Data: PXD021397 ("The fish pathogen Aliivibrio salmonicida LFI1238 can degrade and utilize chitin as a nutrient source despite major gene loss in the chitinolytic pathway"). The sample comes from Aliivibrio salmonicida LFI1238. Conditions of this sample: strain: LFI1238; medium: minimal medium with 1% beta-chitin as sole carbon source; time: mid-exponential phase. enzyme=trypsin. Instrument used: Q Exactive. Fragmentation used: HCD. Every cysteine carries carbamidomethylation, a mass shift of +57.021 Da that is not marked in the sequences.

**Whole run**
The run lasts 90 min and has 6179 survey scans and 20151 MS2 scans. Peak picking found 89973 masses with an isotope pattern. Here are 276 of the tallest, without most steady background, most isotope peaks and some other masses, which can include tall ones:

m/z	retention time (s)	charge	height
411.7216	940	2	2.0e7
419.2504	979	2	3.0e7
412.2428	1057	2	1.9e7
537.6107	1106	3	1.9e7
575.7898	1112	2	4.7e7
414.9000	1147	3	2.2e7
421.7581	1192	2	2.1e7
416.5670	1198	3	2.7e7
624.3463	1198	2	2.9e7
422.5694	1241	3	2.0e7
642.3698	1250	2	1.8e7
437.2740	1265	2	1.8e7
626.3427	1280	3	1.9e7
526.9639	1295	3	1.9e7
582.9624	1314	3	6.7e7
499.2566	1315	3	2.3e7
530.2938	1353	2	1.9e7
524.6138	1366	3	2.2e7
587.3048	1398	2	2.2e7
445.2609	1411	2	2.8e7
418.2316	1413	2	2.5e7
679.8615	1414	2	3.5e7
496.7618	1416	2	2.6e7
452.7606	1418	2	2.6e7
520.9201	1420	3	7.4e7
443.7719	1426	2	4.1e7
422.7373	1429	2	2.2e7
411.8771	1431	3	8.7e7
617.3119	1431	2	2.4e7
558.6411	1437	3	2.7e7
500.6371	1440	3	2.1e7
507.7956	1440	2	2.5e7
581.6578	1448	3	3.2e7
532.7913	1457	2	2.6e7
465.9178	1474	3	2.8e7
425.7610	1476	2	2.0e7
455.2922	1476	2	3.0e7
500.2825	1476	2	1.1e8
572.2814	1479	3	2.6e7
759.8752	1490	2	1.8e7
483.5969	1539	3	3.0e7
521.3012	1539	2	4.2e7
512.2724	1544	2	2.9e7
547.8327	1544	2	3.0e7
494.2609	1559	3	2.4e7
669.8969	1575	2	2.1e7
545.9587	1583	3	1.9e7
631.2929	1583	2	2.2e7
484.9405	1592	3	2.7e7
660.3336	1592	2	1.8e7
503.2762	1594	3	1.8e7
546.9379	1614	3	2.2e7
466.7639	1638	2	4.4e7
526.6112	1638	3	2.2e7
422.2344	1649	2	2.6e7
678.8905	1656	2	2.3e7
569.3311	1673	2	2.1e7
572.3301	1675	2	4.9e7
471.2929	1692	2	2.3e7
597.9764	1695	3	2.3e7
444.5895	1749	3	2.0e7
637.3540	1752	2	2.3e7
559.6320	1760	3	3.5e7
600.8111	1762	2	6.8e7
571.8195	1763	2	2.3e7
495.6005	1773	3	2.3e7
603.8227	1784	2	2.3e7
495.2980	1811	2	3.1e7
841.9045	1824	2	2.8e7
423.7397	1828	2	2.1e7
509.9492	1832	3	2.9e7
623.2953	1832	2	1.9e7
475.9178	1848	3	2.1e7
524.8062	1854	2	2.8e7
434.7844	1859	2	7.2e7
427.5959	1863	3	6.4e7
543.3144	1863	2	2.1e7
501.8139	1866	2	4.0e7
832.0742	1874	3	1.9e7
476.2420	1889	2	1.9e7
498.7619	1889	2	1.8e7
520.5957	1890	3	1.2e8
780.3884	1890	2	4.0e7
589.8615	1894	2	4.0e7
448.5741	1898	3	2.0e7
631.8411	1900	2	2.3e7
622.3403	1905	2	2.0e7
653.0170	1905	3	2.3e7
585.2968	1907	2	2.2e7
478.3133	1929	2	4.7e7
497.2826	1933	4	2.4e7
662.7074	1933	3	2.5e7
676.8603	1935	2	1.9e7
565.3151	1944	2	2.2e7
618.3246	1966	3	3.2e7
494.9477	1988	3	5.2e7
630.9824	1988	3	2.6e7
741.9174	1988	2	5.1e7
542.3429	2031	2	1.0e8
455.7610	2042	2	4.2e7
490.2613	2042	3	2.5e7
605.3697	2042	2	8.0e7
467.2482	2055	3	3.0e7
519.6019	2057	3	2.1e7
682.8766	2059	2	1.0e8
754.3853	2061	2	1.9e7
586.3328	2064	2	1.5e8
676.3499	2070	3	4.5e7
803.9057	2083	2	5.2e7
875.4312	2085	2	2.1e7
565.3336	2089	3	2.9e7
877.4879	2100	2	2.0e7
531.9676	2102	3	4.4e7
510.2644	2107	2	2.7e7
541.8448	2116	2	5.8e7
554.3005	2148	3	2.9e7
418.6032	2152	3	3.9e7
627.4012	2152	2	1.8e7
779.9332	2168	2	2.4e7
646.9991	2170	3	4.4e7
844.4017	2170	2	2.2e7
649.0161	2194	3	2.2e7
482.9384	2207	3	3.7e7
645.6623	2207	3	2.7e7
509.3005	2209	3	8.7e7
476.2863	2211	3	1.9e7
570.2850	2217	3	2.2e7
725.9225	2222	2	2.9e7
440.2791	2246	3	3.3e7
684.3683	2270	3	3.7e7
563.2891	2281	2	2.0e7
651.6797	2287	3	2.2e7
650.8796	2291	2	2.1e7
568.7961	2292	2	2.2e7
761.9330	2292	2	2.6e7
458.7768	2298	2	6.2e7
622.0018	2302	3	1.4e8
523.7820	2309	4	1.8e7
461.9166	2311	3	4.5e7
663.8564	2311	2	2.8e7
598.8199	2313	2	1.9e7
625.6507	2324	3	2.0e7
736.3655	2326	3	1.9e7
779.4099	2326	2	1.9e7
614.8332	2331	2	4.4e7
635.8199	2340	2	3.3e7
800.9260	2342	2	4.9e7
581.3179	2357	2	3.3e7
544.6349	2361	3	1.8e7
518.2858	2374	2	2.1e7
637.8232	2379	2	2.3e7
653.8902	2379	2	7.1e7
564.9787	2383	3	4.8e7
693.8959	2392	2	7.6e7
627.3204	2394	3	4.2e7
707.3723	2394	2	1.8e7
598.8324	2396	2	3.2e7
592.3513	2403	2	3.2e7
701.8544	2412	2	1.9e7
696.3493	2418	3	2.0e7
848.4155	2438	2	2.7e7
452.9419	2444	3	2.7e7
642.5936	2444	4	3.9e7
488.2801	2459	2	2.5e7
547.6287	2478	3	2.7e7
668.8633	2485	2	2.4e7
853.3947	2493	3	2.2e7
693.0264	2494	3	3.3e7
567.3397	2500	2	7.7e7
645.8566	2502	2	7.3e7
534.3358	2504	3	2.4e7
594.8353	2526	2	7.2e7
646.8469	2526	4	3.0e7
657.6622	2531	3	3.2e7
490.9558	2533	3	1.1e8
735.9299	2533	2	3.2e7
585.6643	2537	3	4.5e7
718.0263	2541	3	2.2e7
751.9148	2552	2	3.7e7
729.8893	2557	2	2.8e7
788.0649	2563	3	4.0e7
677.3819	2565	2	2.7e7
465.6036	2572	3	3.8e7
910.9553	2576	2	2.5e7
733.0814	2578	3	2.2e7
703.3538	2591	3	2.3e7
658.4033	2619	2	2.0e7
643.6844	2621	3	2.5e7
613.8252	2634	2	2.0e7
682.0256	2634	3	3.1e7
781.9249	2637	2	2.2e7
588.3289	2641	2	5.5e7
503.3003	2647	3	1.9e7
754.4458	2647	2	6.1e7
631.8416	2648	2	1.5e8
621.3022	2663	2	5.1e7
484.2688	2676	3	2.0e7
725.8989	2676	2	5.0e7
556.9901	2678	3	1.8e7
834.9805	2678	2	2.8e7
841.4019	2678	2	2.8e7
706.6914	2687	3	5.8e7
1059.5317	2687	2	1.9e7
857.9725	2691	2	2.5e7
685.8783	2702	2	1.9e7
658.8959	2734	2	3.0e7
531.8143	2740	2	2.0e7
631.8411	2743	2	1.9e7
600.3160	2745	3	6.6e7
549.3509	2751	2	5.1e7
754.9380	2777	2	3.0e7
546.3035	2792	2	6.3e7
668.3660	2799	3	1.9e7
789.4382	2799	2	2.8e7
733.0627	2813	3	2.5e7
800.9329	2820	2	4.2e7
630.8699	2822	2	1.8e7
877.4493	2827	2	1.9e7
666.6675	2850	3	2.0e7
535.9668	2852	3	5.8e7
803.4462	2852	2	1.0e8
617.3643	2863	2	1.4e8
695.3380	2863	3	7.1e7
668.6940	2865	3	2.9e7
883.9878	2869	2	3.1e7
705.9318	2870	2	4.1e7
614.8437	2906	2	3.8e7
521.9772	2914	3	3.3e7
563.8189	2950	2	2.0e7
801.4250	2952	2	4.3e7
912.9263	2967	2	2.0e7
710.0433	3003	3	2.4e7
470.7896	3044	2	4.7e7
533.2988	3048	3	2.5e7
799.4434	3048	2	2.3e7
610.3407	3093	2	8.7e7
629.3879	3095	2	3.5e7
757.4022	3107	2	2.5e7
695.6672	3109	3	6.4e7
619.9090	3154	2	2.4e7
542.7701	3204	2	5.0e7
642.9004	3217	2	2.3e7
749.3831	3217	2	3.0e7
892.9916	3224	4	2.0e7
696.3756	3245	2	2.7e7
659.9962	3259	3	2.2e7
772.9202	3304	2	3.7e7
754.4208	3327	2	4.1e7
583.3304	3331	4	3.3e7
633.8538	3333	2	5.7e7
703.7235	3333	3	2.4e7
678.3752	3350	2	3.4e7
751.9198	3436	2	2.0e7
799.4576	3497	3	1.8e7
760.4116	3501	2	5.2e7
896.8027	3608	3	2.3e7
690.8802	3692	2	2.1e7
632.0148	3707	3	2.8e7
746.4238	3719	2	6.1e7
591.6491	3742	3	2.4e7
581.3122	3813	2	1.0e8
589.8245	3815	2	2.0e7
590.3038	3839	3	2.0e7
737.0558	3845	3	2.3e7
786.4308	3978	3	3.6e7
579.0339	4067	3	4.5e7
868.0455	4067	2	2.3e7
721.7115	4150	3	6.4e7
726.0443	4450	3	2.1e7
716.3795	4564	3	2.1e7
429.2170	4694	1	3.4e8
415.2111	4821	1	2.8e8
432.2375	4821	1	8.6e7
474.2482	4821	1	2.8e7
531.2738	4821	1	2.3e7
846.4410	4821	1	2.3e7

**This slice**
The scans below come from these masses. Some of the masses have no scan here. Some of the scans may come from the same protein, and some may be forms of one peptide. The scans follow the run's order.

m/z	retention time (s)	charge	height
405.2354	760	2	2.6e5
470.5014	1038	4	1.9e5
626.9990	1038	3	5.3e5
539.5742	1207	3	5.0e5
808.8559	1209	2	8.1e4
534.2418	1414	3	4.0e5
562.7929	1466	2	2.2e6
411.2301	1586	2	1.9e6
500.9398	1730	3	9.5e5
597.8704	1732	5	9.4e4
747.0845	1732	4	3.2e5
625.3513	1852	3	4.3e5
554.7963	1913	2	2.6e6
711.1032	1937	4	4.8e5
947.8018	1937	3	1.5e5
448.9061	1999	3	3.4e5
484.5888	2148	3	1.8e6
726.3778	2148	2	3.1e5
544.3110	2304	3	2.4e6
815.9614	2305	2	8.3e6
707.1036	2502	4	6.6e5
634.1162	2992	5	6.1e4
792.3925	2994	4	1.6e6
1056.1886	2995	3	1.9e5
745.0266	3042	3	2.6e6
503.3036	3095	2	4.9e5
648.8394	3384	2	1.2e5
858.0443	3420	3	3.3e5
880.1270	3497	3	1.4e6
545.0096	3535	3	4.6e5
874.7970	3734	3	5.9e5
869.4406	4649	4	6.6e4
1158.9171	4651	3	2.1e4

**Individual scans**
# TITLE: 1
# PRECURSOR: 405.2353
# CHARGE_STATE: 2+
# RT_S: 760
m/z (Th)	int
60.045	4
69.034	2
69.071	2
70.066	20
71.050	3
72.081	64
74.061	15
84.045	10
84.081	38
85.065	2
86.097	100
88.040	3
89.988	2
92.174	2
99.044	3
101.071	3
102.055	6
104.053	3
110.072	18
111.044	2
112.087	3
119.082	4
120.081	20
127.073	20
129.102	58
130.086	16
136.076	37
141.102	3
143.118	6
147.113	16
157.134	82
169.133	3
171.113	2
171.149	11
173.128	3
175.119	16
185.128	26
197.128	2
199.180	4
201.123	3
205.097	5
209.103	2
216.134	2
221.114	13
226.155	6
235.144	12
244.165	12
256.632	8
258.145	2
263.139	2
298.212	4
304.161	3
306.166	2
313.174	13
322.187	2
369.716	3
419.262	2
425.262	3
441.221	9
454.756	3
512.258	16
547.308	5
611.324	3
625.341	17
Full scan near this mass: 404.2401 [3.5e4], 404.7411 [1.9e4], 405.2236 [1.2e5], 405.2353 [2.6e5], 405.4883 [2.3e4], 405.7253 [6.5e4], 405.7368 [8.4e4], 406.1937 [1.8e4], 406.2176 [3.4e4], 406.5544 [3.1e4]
Identified fragments:
  175.119 y1+
  304.161 y2+
  441.221 y3+
  512.258 y4+
  256.632 y4++
  625.341 y5+
  313.174 y5++
  369.716 y6++
  185.128 b2+
  298.212 b3+
  157.134 a2+
  209.103 int. AH
  322.187 int. LAH
  84.045 immonium E-H2O
  86.097 immonium L/I
  102.055 immonium E
  110.072 immonium H
  112.087 immonium R-NH3
Sequence: AILAHER, 0.99

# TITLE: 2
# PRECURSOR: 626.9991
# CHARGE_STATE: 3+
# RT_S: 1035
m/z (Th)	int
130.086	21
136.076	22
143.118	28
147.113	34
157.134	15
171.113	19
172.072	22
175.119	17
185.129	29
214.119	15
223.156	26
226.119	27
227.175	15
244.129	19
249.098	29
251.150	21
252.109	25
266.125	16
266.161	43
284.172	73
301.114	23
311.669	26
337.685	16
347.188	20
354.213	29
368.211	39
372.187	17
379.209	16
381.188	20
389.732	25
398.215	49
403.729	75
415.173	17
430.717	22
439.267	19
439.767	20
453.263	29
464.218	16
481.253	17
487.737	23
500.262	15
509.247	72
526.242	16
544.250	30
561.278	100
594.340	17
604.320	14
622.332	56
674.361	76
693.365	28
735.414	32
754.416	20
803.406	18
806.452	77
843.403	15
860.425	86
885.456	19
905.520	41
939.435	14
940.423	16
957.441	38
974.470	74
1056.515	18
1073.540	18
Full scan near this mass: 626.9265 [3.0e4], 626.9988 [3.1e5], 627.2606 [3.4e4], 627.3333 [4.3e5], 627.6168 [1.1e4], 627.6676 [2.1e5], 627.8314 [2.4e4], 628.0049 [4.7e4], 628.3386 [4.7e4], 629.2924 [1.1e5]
Identified fragments:
  147.113 y1+
  284.172 y2+
  398.215 y3+
  561.278 y4+
  674.361 y5+
  337.685 y5++
  803.406 y6+
  860.425 y7+
  430.717 y7++
  974.470 y8+
  487.737 y8++
  1073.540 y9+
  244.129 b2+
  372.187 b3+
  509.247 b4+
  622.332 b5+
  311.669 b5++
  735.414 b6+
  368.211 b6++
  806.452 b7+
  403.729 b7++
  905.520 b8+
  453.263 b8++
  130.086 y1-NH3+
  266.161 y2-H2O+
  381.188 y3-NH3+
  544.250 y4-NH3+
  843.403 y7-NH3+
  957.441 y8-NH3+
  1056.515 y9-NH3+
  226.119 b2-H2O+
  604.320 b5-H2O+
  481.253 a4+
  594.340 a5+
  143.118 int. AV-CO
  157.134 int. LA-CO
  171.113 int. AV
  172.072 int. NG
  185.129 int. LA
  214.119 int. VN
  223.156 int. HI-CO
  227.175 int. IL
  251.150 int. HI
  252.109 int. NH
  266.125 int. QH
  301.114 int. NGE
  379.209 int. QHI
  415.173 int. YNH
  136.076 immonium Y
Sequence: DKQHILAVNGEIYNHK, 0.99

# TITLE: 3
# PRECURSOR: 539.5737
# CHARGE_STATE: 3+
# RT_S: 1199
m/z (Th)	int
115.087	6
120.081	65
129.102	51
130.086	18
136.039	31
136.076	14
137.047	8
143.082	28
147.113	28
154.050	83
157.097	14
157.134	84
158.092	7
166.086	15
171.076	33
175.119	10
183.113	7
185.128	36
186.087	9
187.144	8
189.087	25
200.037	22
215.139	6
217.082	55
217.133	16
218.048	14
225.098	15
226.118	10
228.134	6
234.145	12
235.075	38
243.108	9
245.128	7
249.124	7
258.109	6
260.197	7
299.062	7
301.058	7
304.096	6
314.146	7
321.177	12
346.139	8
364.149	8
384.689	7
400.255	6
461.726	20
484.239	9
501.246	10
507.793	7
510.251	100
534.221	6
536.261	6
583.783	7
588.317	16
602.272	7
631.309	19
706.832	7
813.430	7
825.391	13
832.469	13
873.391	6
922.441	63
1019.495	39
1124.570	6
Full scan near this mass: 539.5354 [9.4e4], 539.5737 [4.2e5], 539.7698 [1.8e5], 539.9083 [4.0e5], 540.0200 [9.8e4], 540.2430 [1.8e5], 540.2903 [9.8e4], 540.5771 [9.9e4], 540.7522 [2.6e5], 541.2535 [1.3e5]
Identified fragments:
  147.113 y1+
  234.145 y2+
  321.177 y3+
  484.239 y4+
  631.309 y5+
  384.689 y6++
  825.391 y7+
  922.441 y8+
  461.726 y8++
  1019.495 y9+
  510.251 y9++
  583.783 y10++
  235.075 b2+
  129.102 y1-H2O+
  130.086 y1-NH3+
  501.246 y9-H2O++
  171.076 b2-CH4SO+
  258.109 b3-CH4SO+
  304.096 b3-H2O+
  534.221 b5-CH4SO+
  346.139 int. SEF-H2O
  364.149 int. SEF
  536.261 int. PPGHF
  602.272 int. PGHFY
  120.081 immonium F
  136.076 immonium Y
Sequence: SM[Oxidation]SEFPPGHFYSSK, 0.99

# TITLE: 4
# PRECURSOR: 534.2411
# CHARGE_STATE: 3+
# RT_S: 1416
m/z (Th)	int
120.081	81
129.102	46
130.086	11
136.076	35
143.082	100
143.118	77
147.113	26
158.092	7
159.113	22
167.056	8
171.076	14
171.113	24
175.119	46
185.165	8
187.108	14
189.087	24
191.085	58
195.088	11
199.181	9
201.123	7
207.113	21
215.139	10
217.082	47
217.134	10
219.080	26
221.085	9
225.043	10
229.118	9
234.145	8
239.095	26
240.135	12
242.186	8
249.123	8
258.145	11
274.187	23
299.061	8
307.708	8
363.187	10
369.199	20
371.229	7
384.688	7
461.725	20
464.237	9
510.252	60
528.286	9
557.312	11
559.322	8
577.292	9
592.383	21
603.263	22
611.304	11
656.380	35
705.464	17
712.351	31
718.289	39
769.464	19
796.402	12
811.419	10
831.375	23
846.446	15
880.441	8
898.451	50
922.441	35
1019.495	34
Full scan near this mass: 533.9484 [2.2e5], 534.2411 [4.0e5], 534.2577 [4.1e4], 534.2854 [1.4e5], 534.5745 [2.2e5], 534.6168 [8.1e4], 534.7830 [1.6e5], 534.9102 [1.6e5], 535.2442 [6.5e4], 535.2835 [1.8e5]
Compared with scan 3, the neutral mass is about 16.00 Da lighter. Recurring here: that scan's y1+, y2+, y6++, y8+, y8++, y9+ and y9++. Shifted by that mass: scan 3's b2+ to 219.080.
Identified fragments:
  147.113 y1+
  234.145 y2+
  384.688 y6++
  922.441 y8+
  461.725 y8++
  1019.495 y9+
  510.252 y9++
  219.080 b2+
  129.102 y1-H2O+
  130.086 y1-NH3+
  191.085 a2+
  120.081 immonium F
  136.076 immonium Y
Sequence: SMSEFPPGHFYSSK, 0.90

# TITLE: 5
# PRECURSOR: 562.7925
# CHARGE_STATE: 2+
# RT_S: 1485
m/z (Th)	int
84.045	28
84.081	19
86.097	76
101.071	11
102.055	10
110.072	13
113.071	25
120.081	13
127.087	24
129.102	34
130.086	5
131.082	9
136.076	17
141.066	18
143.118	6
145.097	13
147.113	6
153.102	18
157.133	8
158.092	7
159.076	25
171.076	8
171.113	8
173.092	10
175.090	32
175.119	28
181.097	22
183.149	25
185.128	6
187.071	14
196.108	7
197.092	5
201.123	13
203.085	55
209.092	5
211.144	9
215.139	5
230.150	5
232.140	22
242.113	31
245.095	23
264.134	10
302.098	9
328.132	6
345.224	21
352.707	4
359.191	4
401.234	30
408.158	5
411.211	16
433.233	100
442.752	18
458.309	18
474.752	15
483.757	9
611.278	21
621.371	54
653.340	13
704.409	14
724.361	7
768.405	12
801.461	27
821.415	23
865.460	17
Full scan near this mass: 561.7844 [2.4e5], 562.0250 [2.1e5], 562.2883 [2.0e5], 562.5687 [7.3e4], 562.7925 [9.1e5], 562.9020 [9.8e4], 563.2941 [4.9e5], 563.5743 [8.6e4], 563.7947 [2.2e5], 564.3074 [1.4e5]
Identified fragments:
  175.119 y1+
  232.140 y2+
  345.224 y3+
  458.309 y4+
  621.371 y5+
  768.405 y6+
  865.460 y7+
  433.233 y7++
  483.757 y8++
  159.076 b2+
  158.092 y1-NH3+
  704.409 y6-CH4SO+
  801.461 y7-CH4SO+
  401.234 y7-CH4SO++
  474.752 y8-H2O++
  141.066 b2-H2O+
  242.113 b3-H2O+
  131.082 a2+
  143.118 int. LG-CO
  171.113 int. LG
  245.095 int. PM[Oxidation]
  408.158 int. PM[Oxidation]Y
  86.097 immonium L/I
  136.076 immonium Y
Sequence: ASTPM[Oxidation]YLLGR, 0.99

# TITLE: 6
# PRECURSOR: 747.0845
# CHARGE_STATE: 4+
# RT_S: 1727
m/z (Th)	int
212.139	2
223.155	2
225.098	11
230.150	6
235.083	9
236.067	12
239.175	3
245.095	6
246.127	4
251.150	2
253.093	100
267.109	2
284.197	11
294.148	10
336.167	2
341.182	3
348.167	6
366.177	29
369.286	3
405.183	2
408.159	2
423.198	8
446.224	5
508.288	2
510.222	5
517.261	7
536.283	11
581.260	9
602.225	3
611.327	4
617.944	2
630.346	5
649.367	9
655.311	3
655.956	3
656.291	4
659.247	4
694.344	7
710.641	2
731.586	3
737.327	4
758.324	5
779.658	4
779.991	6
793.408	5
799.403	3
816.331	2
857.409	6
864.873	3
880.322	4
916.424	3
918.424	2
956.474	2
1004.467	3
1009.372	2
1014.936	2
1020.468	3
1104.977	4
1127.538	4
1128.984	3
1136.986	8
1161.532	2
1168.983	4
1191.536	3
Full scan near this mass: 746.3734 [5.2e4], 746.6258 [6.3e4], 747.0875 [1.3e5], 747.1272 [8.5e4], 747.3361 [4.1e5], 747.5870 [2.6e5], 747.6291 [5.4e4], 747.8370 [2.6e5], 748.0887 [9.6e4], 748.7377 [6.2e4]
Identified fragments:
  294.148 y2+
  510.222 y4+
  581.260 y5+
  694.344 y6+
  857.409 y7+
  1020.468 y8+
  1191.536 y10+
  1168.983 y19++
  779.658 y19+++
  253.093 b2+
  366.177 b3+
  423.198 b4+
  536.283 b5+
  649.367 b6+
  617.944 b16+++
  655.956 b17+++
  230.150 y2-CH4SO+
  446.224 y4-CH4SO+
  517.261 y5-CH4SO+
  630.346 y6-CH4SO+
  793.408 y7-CH4SO+
  956.474 y8-CH4SO+
  1127.538 y10-CH4SO+
  656.291 y11-NH3++
  1136.986 y19-CH4SO++
  235.083 b2-H2O+
  348.167 b3-H2O+
  405.183 b4-H2O+
  225.098 a2+
  508.288 a5+
  223.155 int. HI-CO
  245.095 int. PM[Oxidation]
  251.150 int. HI
  267.109 int. EH
  284.197 int. IGI
  408.159 int. PM[Oxidation]Y
  779.991 y19+++ isotope
Sequence: DHIGIIPM[Oxidation]YHGYDEHGNYYIASEM[Oxidation]K, 0.99

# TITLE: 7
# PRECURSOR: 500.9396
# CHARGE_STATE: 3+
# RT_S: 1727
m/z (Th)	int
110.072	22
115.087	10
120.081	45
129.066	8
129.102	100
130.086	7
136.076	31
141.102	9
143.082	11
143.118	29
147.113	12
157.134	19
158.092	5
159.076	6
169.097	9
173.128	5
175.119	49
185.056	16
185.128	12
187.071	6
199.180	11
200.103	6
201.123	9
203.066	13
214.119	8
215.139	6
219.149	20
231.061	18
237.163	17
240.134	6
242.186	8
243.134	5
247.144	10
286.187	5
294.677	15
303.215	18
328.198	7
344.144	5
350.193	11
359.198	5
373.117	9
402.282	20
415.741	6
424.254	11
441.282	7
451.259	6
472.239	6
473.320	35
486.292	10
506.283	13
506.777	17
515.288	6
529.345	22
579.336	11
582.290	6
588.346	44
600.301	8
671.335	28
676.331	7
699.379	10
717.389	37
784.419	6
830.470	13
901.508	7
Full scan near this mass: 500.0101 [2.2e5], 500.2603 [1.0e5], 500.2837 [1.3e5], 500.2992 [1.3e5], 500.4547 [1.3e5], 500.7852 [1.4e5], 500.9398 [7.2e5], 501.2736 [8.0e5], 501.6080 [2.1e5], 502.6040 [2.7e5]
Identified fragments:
  175.119 y1+
  303.215 y2+
  402.282 y3+
  473.320 y4+
  237.163 y4++
  588.346 y5+
  294.677 y5++
  717.389 y6+
  359.198 y6++
  830.470 y7+
  415.741 y7++
  901.508 y8+
  451.259 y8++
  515.288 y9++
  579.336 y10++
  424.254 y11+++
  231.061 b2+
  344.144 b3+
  472.239 b4+
  600.301 b5+
  671.335 b6+
  784.419 b7+
  158.092 y1-NH3+
  286.187 y2-NH3+
  699.379 y6-H2O+
  350.193 y6-H2O++
  506.283 y9-H2O++
  506.777 y9-NH3++
  582.290 b5-H2O+
  203.066 a2+
  157.134 int. AL-CO
  159.076 int. DA-CO
  185.128 int. AL
  187.071 int. DA
  200.103 int. QA
  215.139 int. LE-CO
  242.186 int. LK
  243.134 int. LE
  328.198 int. KQA
  441.282 int. LKQA
Sequence: DDLKQALEDAVKR, 0.99

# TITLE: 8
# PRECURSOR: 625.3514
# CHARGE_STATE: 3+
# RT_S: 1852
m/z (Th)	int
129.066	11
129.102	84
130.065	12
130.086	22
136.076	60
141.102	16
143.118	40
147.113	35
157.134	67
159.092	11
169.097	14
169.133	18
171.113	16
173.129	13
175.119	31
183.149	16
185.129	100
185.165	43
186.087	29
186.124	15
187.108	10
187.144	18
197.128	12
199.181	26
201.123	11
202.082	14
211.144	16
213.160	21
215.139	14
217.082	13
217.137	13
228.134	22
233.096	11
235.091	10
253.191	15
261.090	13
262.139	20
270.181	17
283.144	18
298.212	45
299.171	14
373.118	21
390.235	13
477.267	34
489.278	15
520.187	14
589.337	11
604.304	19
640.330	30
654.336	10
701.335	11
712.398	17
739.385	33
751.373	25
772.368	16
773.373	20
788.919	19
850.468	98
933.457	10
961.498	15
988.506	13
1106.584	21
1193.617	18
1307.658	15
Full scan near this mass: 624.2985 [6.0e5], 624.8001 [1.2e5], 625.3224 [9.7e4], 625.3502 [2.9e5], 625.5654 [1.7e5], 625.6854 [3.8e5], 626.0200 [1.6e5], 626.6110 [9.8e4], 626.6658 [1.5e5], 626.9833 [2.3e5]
Identified fragments:
  147.113 y1+
  262.139 y2+
  390.235 y3+
  477.267 y4+
  640.330 y5+
  850.468 y7+
  1106.584 y10+
  1193.617 y11+
  1307.658 y12+
  654.336 y12++
  739.385 y14++
  788.919 y15++
  185.129 b2+
  298.212 b3+
  129.102 y1-H2O+
  130.086 y1-NH3+
  187.108 y3-NH3++
  961.498 y8-NH3+
  157.134 a2+
  129.066 int. GA
  143.118 int. GL-CO
  171.113 int. GL
  183.149 int. PL-CO
  185.165 int. IV-CO
  202.082 int. NS
  211.144 int. PL
  213.160 int. IV
  228.134 int. LN
  270.181 int. IVG
  589.337 int. PLYSK
  136.076 immonium Y
Sequence: LAIVGLNSGAQPLYSKDK, 0.99

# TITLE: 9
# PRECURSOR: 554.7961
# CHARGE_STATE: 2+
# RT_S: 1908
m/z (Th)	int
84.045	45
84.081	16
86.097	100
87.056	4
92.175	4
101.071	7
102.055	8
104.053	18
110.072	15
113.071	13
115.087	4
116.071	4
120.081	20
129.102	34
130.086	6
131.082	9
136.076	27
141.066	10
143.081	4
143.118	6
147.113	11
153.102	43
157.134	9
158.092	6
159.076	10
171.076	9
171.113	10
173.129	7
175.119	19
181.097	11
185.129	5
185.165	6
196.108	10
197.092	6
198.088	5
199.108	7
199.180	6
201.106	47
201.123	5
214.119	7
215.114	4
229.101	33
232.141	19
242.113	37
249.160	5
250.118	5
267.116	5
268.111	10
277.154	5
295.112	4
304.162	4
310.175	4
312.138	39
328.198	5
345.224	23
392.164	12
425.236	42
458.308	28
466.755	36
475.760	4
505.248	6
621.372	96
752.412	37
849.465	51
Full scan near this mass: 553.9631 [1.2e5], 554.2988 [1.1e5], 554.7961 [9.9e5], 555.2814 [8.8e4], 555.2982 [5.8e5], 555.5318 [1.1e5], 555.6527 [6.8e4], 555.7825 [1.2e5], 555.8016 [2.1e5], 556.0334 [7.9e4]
Relative to scan 5, the neutral mass is about 15.99 Da lighter. Shared peaks include that scan's b2+, y1+, y2+, y3+, y4+ and y5+. Moved by the same mass, divided by the ion's charge: scan 5's y6+ to 752.412, y7+ to 849.465, y7++ to 425.236, y8++ to 475.760.
Identified fragments:
  175.119 y1+
  232.141 y2+
  345.224 y3+
  458.308 y4+
  621.372 y5+
  752.412 y6+
  849.465 y7+
  425.236 y7++
  475.760 y8++
  159.076 b2+
  158.092 y1-NH3+
  215.114 y2-NH3+
  328.198 y3-NH3+
  466.755 y8-H2O++
  141.066 b2-H2O+
  242.113 b3-H2O+
  131.082 a2+
  143.118 int. LG-CO
  171.113 int. LG
  181.097 int. TP-H2O
  199.108 int. TP
  201.106 int. PM-CO
  229.101 int. PM
  249.160 int. YL-CO
  267.116 int. MY-CO
  277.154 int. YL
  295.112 int. MY
  392.164 int. PMY
  505.248 int. PMYL
  86.097 immonium L/I
  104.053 immonium M
  136.076 immonium Y
Sequence: ASTPMYLLGR, 0.99

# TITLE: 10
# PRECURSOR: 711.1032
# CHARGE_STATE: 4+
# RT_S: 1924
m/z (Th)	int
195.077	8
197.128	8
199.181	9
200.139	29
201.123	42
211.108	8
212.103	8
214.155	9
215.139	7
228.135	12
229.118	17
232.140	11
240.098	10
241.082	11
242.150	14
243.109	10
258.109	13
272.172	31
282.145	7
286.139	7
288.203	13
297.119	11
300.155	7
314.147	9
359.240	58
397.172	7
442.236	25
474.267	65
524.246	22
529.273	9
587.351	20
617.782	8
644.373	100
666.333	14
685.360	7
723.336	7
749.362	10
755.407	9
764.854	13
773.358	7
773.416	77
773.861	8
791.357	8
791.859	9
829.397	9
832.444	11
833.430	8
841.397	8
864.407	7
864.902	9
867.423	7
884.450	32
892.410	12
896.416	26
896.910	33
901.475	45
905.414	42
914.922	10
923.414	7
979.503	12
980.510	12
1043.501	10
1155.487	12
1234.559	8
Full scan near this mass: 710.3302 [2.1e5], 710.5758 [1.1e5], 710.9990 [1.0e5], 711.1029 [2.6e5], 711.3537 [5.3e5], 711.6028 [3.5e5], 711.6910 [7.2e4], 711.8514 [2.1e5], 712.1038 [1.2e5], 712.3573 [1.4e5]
Identified fragments:
  288.203 y2+
  359.240 y3+
  474.267 y4+
  587.351 y5+
  644.373 y6+
  773.416 y7+
  901.475 y8+
  229.118 b2+
  300.155 b3+
  755.407 y7-H2O+
  884.450 y8-NH3+
  442.236 y8-H2O++
  211.108 b2-H2O+
  282.145 b3-H2O+
  397.172 b4-NH3+
  524.246 b5-H2O+
  773.358 b14-H2O++
  905.414 b16-H2O++
  201.123 a2+
  197.128 int. TI-H2O
  214.155 int. QI-CO
  215.139 int. TI
  240.098 int. QE-H2O
  242.150 int. QI
  243.109 int. NQ
  258.109 int. QE
  286.139 int. GLD
  314.147 int. ANQ
  773.861 b14-H2O++ isotope
Sequence: EVANQIGTVHHEM[Oxidation]TYTIQEGLDAIR, 0.90

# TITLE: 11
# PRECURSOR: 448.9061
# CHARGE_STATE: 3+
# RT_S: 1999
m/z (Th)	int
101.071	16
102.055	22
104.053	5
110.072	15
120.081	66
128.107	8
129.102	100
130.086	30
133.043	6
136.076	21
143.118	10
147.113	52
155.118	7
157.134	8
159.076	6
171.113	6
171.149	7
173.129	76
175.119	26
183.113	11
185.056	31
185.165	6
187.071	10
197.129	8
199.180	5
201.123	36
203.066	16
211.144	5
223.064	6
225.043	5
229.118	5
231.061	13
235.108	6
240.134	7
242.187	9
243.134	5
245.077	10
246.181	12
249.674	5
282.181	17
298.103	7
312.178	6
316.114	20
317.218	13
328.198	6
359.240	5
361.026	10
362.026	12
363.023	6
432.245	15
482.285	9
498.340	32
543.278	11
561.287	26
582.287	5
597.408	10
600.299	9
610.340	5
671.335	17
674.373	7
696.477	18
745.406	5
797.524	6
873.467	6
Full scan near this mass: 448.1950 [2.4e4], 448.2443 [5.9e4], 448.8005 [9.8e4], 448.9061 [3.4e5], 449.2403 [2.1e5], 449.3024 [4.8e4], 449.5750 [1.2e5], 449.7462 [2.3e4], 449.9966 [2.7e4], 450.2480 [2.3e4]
Against scan 7, the neutral mass is about 156.10 Da lighter. The peaks in common include scan 7's b2+, b5+ and b6+. Moved by the same mass: scan 7's y2+ to 147.113 (y1+ here), y3+ to 246.181 (y2+ here), y4+ to 317.218 (y3+ here), y5+ to 432.245 (y4+ here), y6+ to 561.287 (y5+ here).
Identified fragments:
  147.113 y1+
  246.181 y2+
  317.218 y3+
  432.245 y4+
  561.287 y5+
  674.373 y6+
  745.406 y7+
  873.467 y8+
  231.061 b2+
  600.299 b5+
  671.335 b6+
  129.102 y1-H2O+
  130.086 y1-NH3+
  543.278 y5-H2O+
  582.287 b5-H2O+
  203.066 a2+
  298.103 int. EDA-H2O
  316.114 int. EDA
  328.198 int. KQA
  101.071 immonium Q
  102.055 immonium E
Sequence: DDLKQALEDAVK, 0.99
Probably mixed in: VTVVPILR, 2+, precursor 448.80. Ions: y1+ 175.119, b2+ 201.123, y4+ 498.340, y5+ 597.408, y6+ 696.477, y7+ 797.524

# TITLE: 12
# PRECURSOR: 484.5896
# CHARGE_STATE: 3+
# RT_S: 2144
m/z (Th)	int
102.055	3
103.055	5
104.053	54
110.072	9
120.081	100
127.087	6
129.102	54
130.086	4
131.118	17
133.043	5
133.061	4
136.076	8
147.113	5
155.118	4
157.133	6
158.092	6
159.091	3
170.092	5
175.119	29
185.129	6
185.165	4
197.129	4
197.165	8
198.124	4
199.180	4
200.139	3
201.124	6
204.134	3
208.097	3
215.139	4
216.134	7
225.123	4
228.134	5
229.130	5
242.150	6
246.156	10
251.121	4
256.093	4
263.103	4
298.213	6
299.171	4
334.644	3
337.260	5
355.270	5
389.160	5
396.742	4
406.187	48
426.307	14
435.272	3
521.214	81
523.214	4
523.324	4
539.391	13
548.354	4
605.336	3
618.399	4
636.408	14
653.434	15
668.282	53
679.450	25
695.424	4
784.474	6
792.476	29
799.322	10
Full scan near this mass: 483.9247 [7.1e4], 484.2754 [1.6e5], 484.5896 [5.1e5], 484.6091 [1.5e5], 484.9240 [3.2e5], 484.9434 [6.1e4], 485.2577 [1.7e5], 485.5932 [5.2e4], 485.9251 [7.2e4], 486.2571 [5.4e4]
Identified fragments:
  175.119 y1+
  246.156 y2+
  406.187 y3+
  521.214 y4+
  668.282 y5+
  334.644 y5++
  799.322 y6+
  355.270 b3+
  426.307 b4+
  539.391 b5+
  653.434 b6+
  784.474 b7+
  158.092 y1-NH3+
  229.130 y2-NH3+
  389.160 y3-NH3+
  337.260 b3-H2O+
  636.408 b6-NH3+
  157.133 int. LA-CO
  185.129 int. LA
  200.139 int. LN-CO
  228.134 int. LN
  263.103 int. FD
  298.213 int. LLA
  299.171 int. ALN
  104.053 immonium M
  120.081 immonium F
  133.043 immonium C(cam)
Sequence: KLLALNMFDCAR, 0.99

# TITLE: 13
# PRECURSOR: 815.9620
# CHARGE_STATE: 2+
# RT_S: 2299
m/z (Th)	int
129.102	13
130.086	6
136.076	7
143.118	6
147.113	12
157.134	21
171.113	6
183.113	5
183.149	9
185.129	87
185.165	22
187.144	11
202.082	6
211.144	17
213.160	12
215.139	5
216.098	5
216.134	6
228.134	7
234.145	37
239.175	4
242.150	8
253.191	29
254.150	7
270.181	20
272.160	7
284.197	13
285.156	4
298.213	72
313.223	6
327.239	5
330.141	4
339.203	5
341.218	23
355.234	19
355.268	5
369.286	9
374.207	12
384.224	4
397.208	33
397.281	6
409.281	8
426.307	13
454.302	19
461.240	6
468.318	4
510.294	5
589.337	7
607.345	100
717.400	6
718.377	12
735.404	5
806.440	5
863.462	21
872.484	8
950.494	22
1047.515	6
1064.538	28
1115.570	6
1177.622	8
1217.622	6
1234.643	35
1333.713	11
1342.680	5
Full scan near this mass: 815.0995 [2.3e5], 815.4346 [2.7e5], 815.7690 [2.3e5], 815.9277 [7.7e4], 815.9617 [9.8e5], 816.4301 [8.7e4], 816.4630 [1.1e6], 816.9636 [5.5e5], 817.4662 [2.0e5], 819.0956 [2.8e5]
Against scan 8, the neutral mass is about 243.12 Da lighter. Shared peaks include that scan's b2+, b3+ and y1+. Shifted by that mass: that scan's y4+ to 234.145 (y2+ here), y5+ to 397.208 (y3+ here), y7+ to 607.345 (y5+ here), y10+ to 863.462 (y8+ here), y11+ to 950.494 (y9+ here).
Identified fragments:
  147.113 y1+
  234.145 y2+
  397.208 y3+
  510.294 y4+
  607.345 y5+
  735.404 y6+
  806.440 y7+
  863.462 y8+
  950.494 y9+
  1064.538 y10+
  1177.622 y11+
  1234.643 y12+
  1333.713 y13+
  185.129 b2+
  298.213 b3+
  397.281 b4+
  454.302 b5+
  129.102 y1-H2O+
  130.086 y1-NH3+
  216.134 y2-H2O+
  589.337 y5-H2O+
  717.400 y6-H2O+
  718.377 y6-NH3+
  1047.515 y10-NH3+
  1217.622 y12-NH3+
  157.134 a2+
  369.286 a4+
  426.307 a5+
  143.118 int. GL-CO
  171.113 int. GL
  183.149 int. PL-CO
  185.165 int. IV-CO
  202.082 int. NS
  211.144 int. PL
  213.160 int. IV
  216.098 int. SGA
  228.134 int. LN
  270.181 int. IVG
  284.197 int. AIV
  285.156 int. GLN
  330.141 int. NSGA
  339.203 int. QPL
  341.218 int. AIVG
  374.207 int. PLY
  384.224 int. VGLN
  461.240 int. PLYS
  136.076 immonium Y
Sequence: LAIVGLNSGAQPLYSK, 0.99

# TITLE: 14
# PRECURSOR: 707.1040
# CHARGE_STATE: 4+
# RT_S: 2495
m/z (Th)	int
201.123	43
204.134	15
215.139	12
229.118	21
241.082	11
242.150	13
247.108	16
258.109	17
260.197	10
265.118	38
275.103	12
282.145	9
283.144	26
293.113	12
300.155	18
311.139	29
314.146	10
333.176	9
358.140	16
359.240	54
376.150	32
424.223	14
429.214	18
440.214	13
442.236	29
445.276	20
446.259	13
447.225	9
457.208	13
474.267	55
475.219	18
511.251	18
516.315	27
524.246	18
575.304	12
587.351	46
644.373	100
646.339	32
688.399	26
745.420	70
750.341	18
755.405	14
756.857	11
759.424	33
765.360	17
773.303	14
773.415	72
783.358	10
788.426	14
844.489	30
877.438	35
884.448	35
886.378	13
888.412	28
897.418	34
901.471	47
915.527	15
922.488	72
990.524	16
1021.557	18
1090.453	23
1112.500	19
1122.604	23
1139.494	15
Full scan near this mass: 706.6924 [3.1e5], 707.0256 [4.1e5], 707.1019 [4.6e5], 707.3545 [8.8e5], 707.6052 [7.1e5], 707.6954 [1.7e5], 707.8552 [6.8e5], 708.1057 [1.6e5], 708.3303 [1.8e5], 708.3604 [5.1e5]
Relative to scan 10, this peptide measures about 16.00 Da lighter. Shared peaks include that scan's b2+, b3+, y3+, y4+, y5+, y6+, y7+ and y8+.
Identified fragments:
  359.240 y3+
  474.267 y4+
  587.351 y5+
  644.373 y6+
  773.415 y7+
  901.471 y8+
  229.118 b2+
  300.155 b3+
  755.405 y7-H2O+
  442.236 y8-H2O++
  282.145 b3-H2O+
  524.246 b5-H2O+
  765.360 b14-H2O++
  897.418 b16-H2O++
  201.123 a2+
  314.146 int. ANQ
Sequence: EVANQIGTVHHEMTYTIQEGLDAIR, 0.90
Probably mixed in: EYTVYLAELEGK, 2+, precursor 707.86. Ions: y2+ 204.134, b2+ 293.113, y3+ 333.176, y4+ 446.259, y5+ 575.304, y6+ 646.339, y7+ 759.424, y8+ 922.488, y9+ 1021.557, y10+ 1122.604

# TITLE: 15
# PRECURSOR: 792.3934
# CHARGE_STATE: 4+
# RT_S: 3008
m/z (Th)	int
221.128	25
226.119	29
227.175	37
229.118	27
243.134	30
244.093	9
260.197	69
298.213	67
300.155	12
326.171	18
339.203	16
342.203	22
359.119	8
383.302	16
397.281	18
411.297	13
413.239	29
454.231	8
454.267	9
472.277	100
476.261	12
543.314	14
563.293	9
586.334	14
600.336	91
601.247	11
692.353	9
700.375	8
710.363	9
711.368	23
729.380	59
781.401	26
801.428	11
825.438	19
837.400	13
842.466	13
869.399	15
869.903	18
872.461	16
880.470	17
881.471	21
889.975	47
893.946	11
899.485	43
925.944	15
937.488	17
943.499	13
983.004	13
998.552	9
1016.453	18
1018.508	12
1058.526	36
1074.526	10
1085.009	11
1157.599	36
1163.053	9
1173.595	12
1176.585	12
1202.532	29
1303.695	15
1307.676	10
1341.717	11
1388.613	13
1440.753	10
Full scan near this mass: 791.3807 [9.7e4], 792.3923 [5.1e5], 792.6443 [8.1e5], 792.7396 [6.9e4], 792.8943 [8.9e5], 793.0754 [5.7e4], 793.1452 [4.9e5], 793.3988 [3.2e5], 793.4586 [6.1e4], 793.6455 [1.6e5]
Identified fragments:
  260.197 y2+
  472.277 y4+
  543.314 y5+
  600.336 y6+
  729.380 y7+
  842.466 y8+
  899.485 y9+
  998.552 y10+
  1303.695 y13+
  1440.753 y14+
  889.975 y17++
  243.134 b2+
  601.247 b5+
  1016.453 b9+
  1202.532 b10+
  1388.613 b11+
  1085.009 b18++
  1163.053 b20++
  454.267 y4-H2O+
  711.368 y7-H2O+
  825.438 y8-NH3+
  881.471 y9-H2O+
  226.119 int. PQ
  229.118 int. DL
  244.093 int. NE
  300.155 int. GLE
  326.171 int. PDL
  339.203 int. PQL
  359.119 int. EDN
  476.261 int. PQLH
  563.293 int. PQLHS
  710.363 int. PQLHSF
Sequence: IEDNEKSEAWWPQLHSFAVGLEGAPDLK, 0.99

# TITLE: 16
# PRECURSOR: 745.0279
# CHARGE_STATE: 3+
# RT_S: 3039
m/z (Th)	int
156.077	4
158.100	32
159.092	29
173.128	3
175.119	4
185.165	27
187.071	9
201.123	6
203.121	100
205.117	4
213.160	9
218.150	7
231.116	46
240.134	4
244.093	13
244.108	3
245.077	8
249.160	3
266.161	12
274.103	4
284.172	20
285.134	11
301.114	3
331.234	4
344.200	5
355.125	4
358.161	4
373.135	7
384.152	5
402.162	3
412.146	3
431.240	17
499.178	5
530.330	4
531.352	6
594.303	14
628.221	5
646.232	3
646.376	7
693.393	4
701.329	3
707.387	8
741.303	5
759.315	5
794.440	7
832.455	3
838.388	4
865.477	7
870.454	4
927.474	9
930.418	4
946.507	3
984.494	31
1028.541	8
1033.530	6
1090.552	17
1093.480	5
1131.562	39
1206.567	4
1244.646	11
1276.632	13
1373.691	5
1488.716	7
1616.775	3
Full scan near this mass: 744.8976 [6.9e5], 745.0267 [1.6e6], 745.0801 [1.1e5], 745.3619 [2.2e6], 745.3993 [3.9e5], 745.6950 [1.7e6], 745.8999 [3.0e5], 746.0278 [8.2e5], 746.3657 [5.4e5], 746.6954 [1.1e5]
Identified fragments:
  284.172 y2+
  594.303 y4+
  707.387 y5+
  870.454 y6+
  927.474 y7+
  984.494 y8+
  1131.562 y9+
  1244.646 y10+
  1373.691 y11+
  1488.716 y12+
  1616.775 y14+
  231.116 b2+
  344.200 b3+
  266.161 y2-H2O+
  203.121 a2+
  173.128 int. LS-CO
  185.165 int. VL-CO
  187.071 int. GE
  201.123 int. LS
  213.160 int. VL
  244.093 int. GEG
  245.077 int. DE
  274.103 int. SGE
  285.134 int. FH
  358.161 int. DEI
  373.135 int. EGAD
Sequence: MVLSGEGADEIFGGYLYFHK, 0.99

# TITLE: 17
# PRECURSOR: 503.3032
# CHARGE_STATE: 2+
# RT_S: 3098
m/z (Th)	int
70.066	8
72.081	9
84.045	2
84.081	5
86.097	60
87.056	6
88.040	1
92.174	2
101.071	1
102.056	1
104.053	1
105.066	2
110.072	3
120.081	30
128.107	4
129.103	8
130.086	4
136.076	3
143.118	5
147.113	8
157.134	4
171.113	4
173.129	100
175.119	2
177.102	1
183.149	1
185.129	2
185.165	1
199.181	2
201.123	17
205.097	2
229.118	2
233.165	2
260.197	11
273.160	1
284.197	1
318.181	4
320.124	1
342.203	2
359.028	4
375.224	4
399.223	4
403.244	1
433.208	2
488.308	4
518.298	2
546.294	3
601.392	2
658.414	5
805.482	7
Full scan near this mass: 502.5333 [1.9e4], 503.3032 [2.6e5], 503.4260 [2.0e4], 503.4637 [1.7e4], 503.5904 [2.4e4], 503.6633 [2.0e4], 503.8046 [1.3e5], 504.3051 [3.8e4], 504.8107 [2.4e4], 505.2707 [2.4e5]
Identified fragments:
  147.113 y1+
  260.197 y2+
  375.224 y3+
  488.308 y4+
  601.392 y5+
  658.414 y6+
  805.482 y7+
  403.244 y7++
  201.123 b2+
  518.298 b5+
  129.103 y1-H2O+
  130.086 y1-NH3+
  173.129 a2+
  143.118 int. GI-CO
  171.113 int. GI
  177.102 int. FG-CO
  205.097 int. FG
  229.118 int. LD
  284.197 int. GIL
  318.181 int. IFG
  342.203 int. ILD
  399.223 int. GILD
  84.081 immonium K-NH3
  86.097 immonium L/I
  88.040 immonium D
  120.081 immonium F
Sequence: SIFGILDIK, 0.99

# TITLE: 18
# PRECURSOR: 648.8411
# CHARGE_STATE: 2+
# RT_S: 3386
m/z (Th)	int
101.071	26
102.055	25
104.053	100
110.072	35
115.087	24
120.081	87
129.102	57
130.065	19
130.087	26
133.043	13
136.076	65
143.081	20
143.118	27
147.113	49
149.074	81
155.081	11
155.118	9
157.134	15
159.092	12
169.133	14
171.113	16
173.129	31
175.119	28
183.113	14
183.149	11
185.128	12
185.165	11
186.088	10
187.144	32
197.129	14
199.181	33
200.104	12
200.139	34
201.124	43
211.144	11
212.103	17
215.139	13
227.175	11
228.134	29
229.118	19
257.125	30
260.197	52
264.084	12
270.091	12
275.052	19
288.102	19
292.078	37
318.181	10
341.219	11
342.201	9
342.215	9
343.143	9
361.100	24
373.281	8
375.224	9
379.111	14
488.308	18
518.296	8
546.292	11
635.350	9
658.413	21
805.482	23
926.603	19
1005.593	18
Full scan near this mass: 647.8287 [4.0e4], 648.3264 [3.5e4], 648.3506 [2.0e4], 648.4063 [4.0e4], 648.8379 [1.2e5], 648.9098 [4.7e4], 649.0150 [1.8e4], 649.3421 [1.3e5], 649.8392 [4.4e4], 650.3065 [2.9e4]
Relative to scan 17, the neutral mass is about 291.08 Da heavier. Shared peaks include that scan's y1+, y2+, y3+, y4+, y6+ and y7+.
Identified fragments:
  147.113 y1+
  260.197 y2+
  375.224 y3+
  488.308 y4+
  658.413 y6+
  805.482 y7+
  1005.593 y9+
  292.078 b2+
  379.111 b3+
  129.102 y1-H2O+
  130.087 y1-NH3+
  361.100 b3-H2O+
  264.084 a2+
  318.181 int. IFG
  342.201 int. ILD
  104.053 immonium M
  120.081 immonium F
  133.043 immonium C(cam)
Sequence: MCSIFGILDIK, 0.99

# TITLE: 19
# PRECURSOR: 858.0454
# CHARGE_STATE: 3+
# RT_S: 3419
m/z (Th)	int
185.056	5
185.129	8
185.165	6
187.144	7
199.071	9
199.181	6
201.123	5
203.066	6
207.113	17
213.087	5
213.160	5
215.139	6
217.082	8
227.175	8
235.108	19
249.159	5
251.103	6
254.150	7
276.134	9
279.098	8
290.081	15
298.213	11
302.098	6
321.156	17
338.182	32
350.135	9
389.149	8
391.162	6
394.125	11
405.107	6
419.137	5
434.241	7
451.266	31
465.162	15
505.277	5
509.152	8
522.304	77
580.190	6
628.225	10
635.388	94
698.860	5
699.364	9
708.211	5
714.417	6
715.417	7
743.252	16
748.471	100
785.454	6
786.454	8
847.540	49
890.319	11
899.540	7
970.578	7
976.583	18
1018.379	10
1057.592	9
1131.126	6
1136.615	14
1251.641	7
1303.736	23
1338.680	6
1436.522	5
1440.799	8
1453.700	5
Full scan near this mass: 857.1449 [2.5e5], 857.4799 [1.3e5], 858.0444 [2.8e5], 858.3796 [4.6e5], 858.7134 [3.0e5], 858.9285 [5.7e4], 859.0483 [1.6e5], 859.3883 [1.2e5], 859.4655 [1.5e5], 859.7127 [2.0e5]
Identified fragments:
  338.182 y2+
  451.266 y3+
  522.304 y4+
  635.388 y5+
  748.471 y6+
  847.540 y7+
  976.583 y8+
  1136.615 y9+
  1251.641 y10+
  1338.680 y11+
  1453.700 y12+
  235.108 b2+
  350.135 b3+
  465.162 b4+
  628.225 b5+
  743.252 b6+
  890.319 b7+
  1018.379 b8+
  1436.522 b12+
  321.156 y2-NH3+
  434.241 y3-NH3+
  505.277 y4-NH3+
  207.113 a2+
  185.056 int. DS-H2O
  185.129 int. LA
  185.165 int. VI-CO
  199.071 int. TD-H2O
  199.181 int. IL-CO
  203.066 int. DS
  213.160 int. VI
  217.082 int. TD
  227.175 int. IL
  251.103 int. DY-CO
  276.134 int. FQ
  279.098 int. DY
  290.081 int. CE
  298.213 int. ILA
  302.098 int. ADD
  389.149 int. CEV
  391.162 int. DFQ
  394.125 int. DDY
  405.107 int. DCE
  509.152 int. DDYD
Sequence: YADDYDFQTDSDCEVILALYR, 0.99

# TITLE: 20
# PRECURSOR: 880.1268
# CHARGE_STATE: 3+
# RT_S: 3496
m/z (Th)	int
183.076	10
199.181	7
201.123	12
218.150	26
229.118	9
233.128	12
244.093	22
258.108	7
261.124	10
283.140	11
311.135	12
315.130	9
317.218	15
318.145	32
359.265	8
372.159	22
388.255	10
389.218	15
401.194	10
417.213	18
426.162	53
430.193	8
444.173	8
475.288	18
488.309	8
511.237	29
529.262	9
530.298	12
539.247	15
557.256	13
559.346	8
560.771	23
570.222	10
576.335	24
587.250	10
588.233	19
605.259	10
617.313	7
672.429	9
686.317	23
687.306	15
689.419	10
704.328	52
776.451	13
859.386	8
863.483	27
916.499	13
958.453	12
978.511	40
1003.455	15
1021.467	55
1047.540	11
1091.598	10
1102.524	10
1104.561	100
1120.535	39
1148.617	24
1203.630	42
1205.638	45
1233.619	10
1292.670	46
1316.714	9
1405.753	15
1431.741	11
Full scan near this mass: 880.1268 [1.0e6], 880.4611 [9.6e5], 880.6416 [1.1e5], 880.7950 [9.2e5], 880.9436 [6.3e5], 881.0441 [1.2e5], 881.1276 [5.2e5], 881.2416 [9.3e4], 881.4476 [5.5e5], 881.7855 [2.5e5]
Identified fragments:
  218.150 y2+
  317.218 y3+
  388.255 y4+
  475.288 y5+
  576.335 y6+
  689.419 y7+
  776.451 y8+
  863.483 y9+
  978.511 y10+
  1091.598 y11+
  1148.617 y12+
  1205.638 y13+
  1292.670 y14+
  1405.753 y15+
  605.259 b5+
  704.328 b6+
  1021.467 b9+
  1120.535 b10+
  1233.619 b11+
  201.123 y2-NH3+
  372.159 b3-NH3+
  587.250 b5-H2O+
  588.233 b5-NH3+
  686.317 b6-H2O+
  687.306 b6-NH3+
  1003.455 b9-H2O+
  1102.524 b10-H2O+
  229.118 int. LD
  233.128 int. PY-CO
  261.124 int. PY
  318.145 int. PYG
  417.213 int. VPYG
  530.298 int. PYGVL
Sequence: QLM[Oxidation]TDVPYGVLLSGGLDSSITSAVAK, 0.99
Probably mixed in: EAGADLVGMEDLAELVK, 2+, precursor 880.44. Ions: b3+ 258.108, y3+ 359.265, b5+ 444.173, y4+ 488.309, b6+ 557.256, y5+ 559.346, y6+ 672.429, y8+ 916.499, y9+ 1047.540, y10+ 1104.561, y11+ 1203.630, y12+ 1316.714, y13+ 1431.741

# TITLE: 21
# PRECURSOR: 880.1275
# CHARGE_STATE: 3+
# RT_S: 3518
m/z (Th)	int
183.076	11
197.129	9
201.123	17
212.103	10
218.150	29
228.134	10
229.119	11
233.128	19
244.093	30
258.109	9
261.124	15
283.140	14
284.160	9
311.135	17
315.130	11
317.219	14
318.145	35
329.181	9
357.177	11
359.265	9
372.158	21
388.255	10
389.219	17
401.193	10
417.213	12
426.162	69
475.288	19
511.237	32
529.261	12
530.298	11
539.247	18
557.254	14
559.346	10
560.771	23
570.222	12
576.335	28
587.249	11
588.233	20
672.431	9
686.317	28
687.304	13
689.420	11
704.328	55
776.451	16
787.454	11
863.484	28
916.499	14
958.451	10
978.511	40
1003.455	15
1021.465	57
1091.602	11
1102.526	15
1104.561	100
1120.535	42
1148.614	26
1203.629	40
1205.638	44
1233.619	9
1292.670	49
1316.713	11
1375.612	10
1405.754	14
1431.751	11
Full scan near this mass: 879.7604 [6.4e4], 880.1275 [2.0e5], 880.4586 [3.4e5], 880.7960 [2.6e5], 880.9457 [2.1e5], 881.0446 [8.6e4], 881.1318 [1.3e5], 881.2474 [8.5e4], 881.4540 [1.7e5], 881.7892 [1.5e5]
Same precursor as scan 20 and at about the same time. Shared peaks include that scan's y8+, y9+, y10+, y11+, y12+, y13+, y14+ and y15+.
Identified fragments:
  218.150 y2+
  317.219 y3+
  388.255 y4+
  475.288 y5+
  576.335 y6+
  689.420 y7+
  776.451 y8+
  863.484 y9+
  978.511 y10+
  1091.602 y11+
  1148.614 y12+
  1205.638 y13+
  1292.670 y14+
  1405.754 y15+
  704.328 b6+
  1021.465 b9+
  1120.535 b10+
  1233.619 b11+
  201.123 y2-NH3+
  372.158 b3-NH3+
  587.249 b5-H2O+
  588.233 b5-NH3+
  686.317 b6-H2O+
  687.304 b6-NH3+
  1003.455 b9-H2O+
  1102.526 b10-H2O+
  197.129 int. VP
  228.134 int. GGL
  229.119 int. LD
  233.128 int. PY-CO
  261.124 int. PY
  318.145 int. PYG
  329.181 int. SAVA
  417.213 int. VPYG
  530.298 int. PYGVL
Sequence: QLM[Oxidation]TDVPYGVLLSGGLDSSITSAVAK, 0.99
Probably mixed in: EAGADLVGMEDLAELVK, 2+, precursor 880.44. Ions: b3+ 258.109, y3+ 359.265, b6+ 557.254, y5+ 559.346, y6+ 672.431, y7+ 787.454, y8+ 916.499, y10+ 1104.561, y11+ 1203.629, y12+ 1316.713

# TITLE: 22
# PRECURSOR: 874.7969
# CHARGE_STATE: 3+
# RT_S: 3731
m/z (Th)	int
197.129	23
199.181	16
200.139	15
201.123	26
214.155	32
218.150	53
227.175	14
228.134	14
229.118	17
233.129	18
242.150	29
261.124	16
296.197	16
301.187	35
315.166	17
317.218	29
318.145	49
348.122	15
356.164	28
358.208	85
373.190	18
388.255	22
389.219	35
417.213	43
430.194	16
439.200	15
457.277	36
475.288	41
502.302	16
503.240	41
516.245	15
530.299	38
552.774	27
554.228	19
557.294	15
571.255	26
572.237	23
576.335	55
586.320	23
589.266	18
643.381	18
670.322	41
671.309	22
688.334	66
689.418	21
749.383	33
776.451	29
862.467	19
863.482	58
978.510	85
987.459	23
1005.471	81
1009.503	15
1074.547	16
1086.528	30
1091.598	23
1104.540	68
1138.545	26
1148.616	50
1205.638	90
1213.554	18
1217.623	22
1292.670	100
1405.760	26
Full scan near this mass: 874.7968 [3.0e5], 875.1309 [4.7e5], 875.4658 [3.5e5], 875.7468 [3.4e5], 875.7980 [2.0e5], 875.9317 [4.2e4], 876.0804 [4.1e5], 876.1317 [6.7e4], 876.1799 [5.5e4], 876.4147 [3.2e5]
Against scan 20, this peptide measures about 15.99 Da lighter. Shared peaks include scan 20's y8+, y9+, y10+, y11+, y12+, y13+, y14+ and y15+. Shifted by that mass: scan 20's b5+ to 589.266, b6+ to 688.334, b9+ to 1005.471, b10+ to 1104.540, b11+ to 1217.623.
Identified fragments:
  218.150 y2+
  317.218 y3+
  388.255 y4+
  475.288 y5+
  576.335 y6+
  689.418 y7+
  776.451 y8+
  863.482 y9+
  978.510 y10+
  1091.598 y11+
  1148.616 y12+
  1205.638 y13+
  1292.670 y14+
  1405.760 y15+
  242.150 b2+
  373.190 b3+
  589.266 b5+
  688.334 b6+
  1005.471 b9+
  1104.540 b10+
  1217.623 b11+
  200.139 y2-H2O+
  201.123 y2-NH3+
  457.277 y5-H2O+
  356.164 b3-NH3+
  571.255 b5-H2O+
  572.237 b5-NH3+
  670.322 b6-H2O+
  671.309 b6-NH3+
  987.459 b9-H2O+
  1086.528 b10-H2O+
  214.155 a2+
  197.129 int. VP
  199.181 int. LL-CO
  227.175 int. LL
  228.134 int. GGL
  229.118 int. LD
  233.129 int. PY-CO
  261.124 int. PY
  315.166 int. LSGG
  318.145 int. PYG
  348.122 int. MTD
  417.213 int. VPYG
  530.299 int. PYGVL
  643.381 int. PYGVLL
Sequence: QLMTDVPYGVLLSGGLDSSITSAVAK, 0.99

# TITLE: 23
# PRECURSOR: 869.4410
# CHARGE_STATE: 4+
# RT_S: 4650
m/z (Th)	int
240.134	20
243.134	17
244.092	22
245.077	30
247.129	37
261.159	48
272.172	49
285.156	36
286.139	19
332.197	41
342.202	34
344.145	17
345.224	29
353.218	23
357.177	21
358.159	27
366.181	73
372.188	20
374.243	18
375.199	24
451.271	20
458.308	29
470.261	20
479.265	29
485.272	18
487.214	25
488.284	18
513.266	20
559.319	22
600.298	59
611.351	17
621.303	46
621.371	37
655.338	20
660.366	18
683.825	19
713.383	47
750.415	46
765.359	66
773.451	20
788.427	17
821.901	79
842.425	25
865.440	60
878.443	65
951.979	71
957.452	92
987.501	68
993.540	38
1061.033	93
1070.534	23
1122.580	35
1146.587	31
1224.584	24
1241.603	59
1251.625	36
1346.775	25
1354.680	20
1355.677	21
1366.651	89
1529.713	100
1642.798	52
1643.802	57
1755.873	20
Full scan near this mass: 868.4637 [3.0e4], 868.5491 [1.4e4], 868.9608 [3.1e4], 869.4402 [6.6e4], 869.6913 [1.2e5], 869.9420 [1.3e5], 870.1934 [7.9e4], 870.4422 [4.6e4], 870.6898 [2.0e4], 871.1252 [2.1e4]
Identified fragments:
  345.224 y3+
  458.308 y4+
  621.371 y5+
  750.415 y6+
  865.440 y7+
  993.540 y8+
  1122.580 y9+
  1251.625 y10+
  1366.651 y11+
  683.825 y11++
  1529.713 y12+
  765.359 y12++
  1642.798 y13+
  821.901 y13++
  1755.873 y14+
  878.443 y14++
  951.979 y15++
  987.501 y16++
  1061.033 y17++
  372.188 b4+
  487.214 b5+
  600.298 b6+
  713.383 b7+
  842.425 b8+
  957.452 b9+
  1070.534 b10+
  1241.603 b12+
  621.303 b12++
  1354.680 b13+
  1224.584 b12-NH3+
  243.134 int. LE
  244.092 int. GAD
  245.077 int. ED
  261.159 int. IF
  285.156 int. LNG
  332.197 int. IFA
  342.202 int. DLL
  357.177 int. GADL
  358.159 int. LED
  366.181 int. FAF
  374.243 int. FIL
  479.265 int. IFAF
  1355.677 b13+ isotope
  1643.802 y13+ isotope
Sequence: DKGADLLEDLNGIFAFILYDEEKDEYLIGR, 0.99

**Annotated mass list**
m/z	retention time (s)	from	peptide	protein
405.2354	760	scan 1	AILAHER	asnB
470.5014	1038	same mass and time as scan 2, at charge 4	DKQHILAVNGEIYNHK	asnB
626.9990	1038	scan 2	DKQHILAVNGEIYNHK	asnB
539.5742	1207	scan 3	SM[Oxidation]SEFPPGHFYSSK	asnB
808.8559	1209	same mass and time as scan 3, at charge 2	SM[Oxidation]SEFPPGHFYSSK	asnB
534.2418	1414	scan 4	SMSEFPPGHFYSSK	asnB
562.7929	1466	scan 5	ASTPM[Oxidation]YLLGR	asnB
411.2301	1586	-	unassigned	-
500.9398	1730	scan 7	DDLKQALEDAVKR	asnB
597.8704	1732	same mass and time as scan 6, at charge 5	DHIGIIPM[Oxidation]YHGYDEHGNYYIASEM[Oxidation]K	asnB
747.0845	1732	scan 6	DHIGIIPM[Oxidation]YHGYDEHGNYYIASEM[Oxidation]K	asnB
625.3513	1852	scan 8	LAIVGLNSGAQPLYSKDK	asnB
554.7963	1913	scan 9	ASTPMYLLGR	asnB
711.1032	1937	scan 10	EVANQIGTVHHEM[Oxidation]TYTIQEGLDAIR	asnB
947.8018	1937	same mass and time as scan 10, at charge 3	EVANQIGTVHHEM[Oxidation]TYTIQEGLDAIR	asnB
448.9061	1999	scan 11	DDLKQALEDAVK	asnB
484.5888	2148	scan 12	KLLALNMFDCAR	asnB
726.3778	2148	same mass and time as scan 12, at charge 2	KLLALNMFDCAR	asnB
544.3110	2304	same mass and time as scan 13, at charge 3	LAIVGLNSGAQPLYSK	asnB
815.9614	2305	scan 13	LAIVGLNSGAQPLYSK	asnB
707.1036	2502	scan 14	EVANQIGTVHHEMTYTIQEGLDAIR	asnB
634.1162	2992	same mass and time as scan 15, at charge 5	IEDNEKSEAWWPQLHSFAVGLEGAPDLK	asnB
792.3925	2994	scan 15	IEDNEKSEAWWPQLHSFAVGLEGAPDLK	asnB
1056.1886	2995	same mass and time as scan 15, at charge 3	IEDNEKSEAWWPQLHSFAVGLEGAPDLK	asnB
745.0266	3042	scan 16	MVLSGEGADEIFGGYLYFHK	asnB
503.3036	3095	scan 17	SIFGILDIK	asnB
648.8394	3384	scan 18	MCSIFGILDIK	asnB
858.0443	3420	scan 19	YADDYDFQTDSDCEVILALYR	asnB
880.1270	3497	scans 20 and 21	QLM[Oxidation]TDVPYGVLLSGGLDSSITSAVAK	asnB
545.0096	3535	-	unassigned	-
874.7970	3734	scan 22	QLMTDVPYGVLLSGGLDSSITSAVAK	asnB
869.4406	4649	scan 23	DKGADLLEDLNGIFAFILYDEEKDEYLIGR	asnB
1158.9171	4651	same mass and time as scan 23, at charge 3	DKGADLLEDLNGIFAFILYDEEKDEYLIGR	asnB

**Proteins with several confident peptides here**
- Scans 1, 2, 3, 4, 5, 6, 7, 8, 9, 10, 11, 12, 13, 14, 15, 16, 17, 18, 19, 20, 21, 22 and 23: 18 peptides of asparagine synthase (glutamine-hydrolyzing) (asnB, B6EHL2). These scans cover residues 1-11, 44-82, 88-163, 171-184, 210-248, 255-282, 286-310, 326-335, 344-363 and 377-388 of its 555 residues.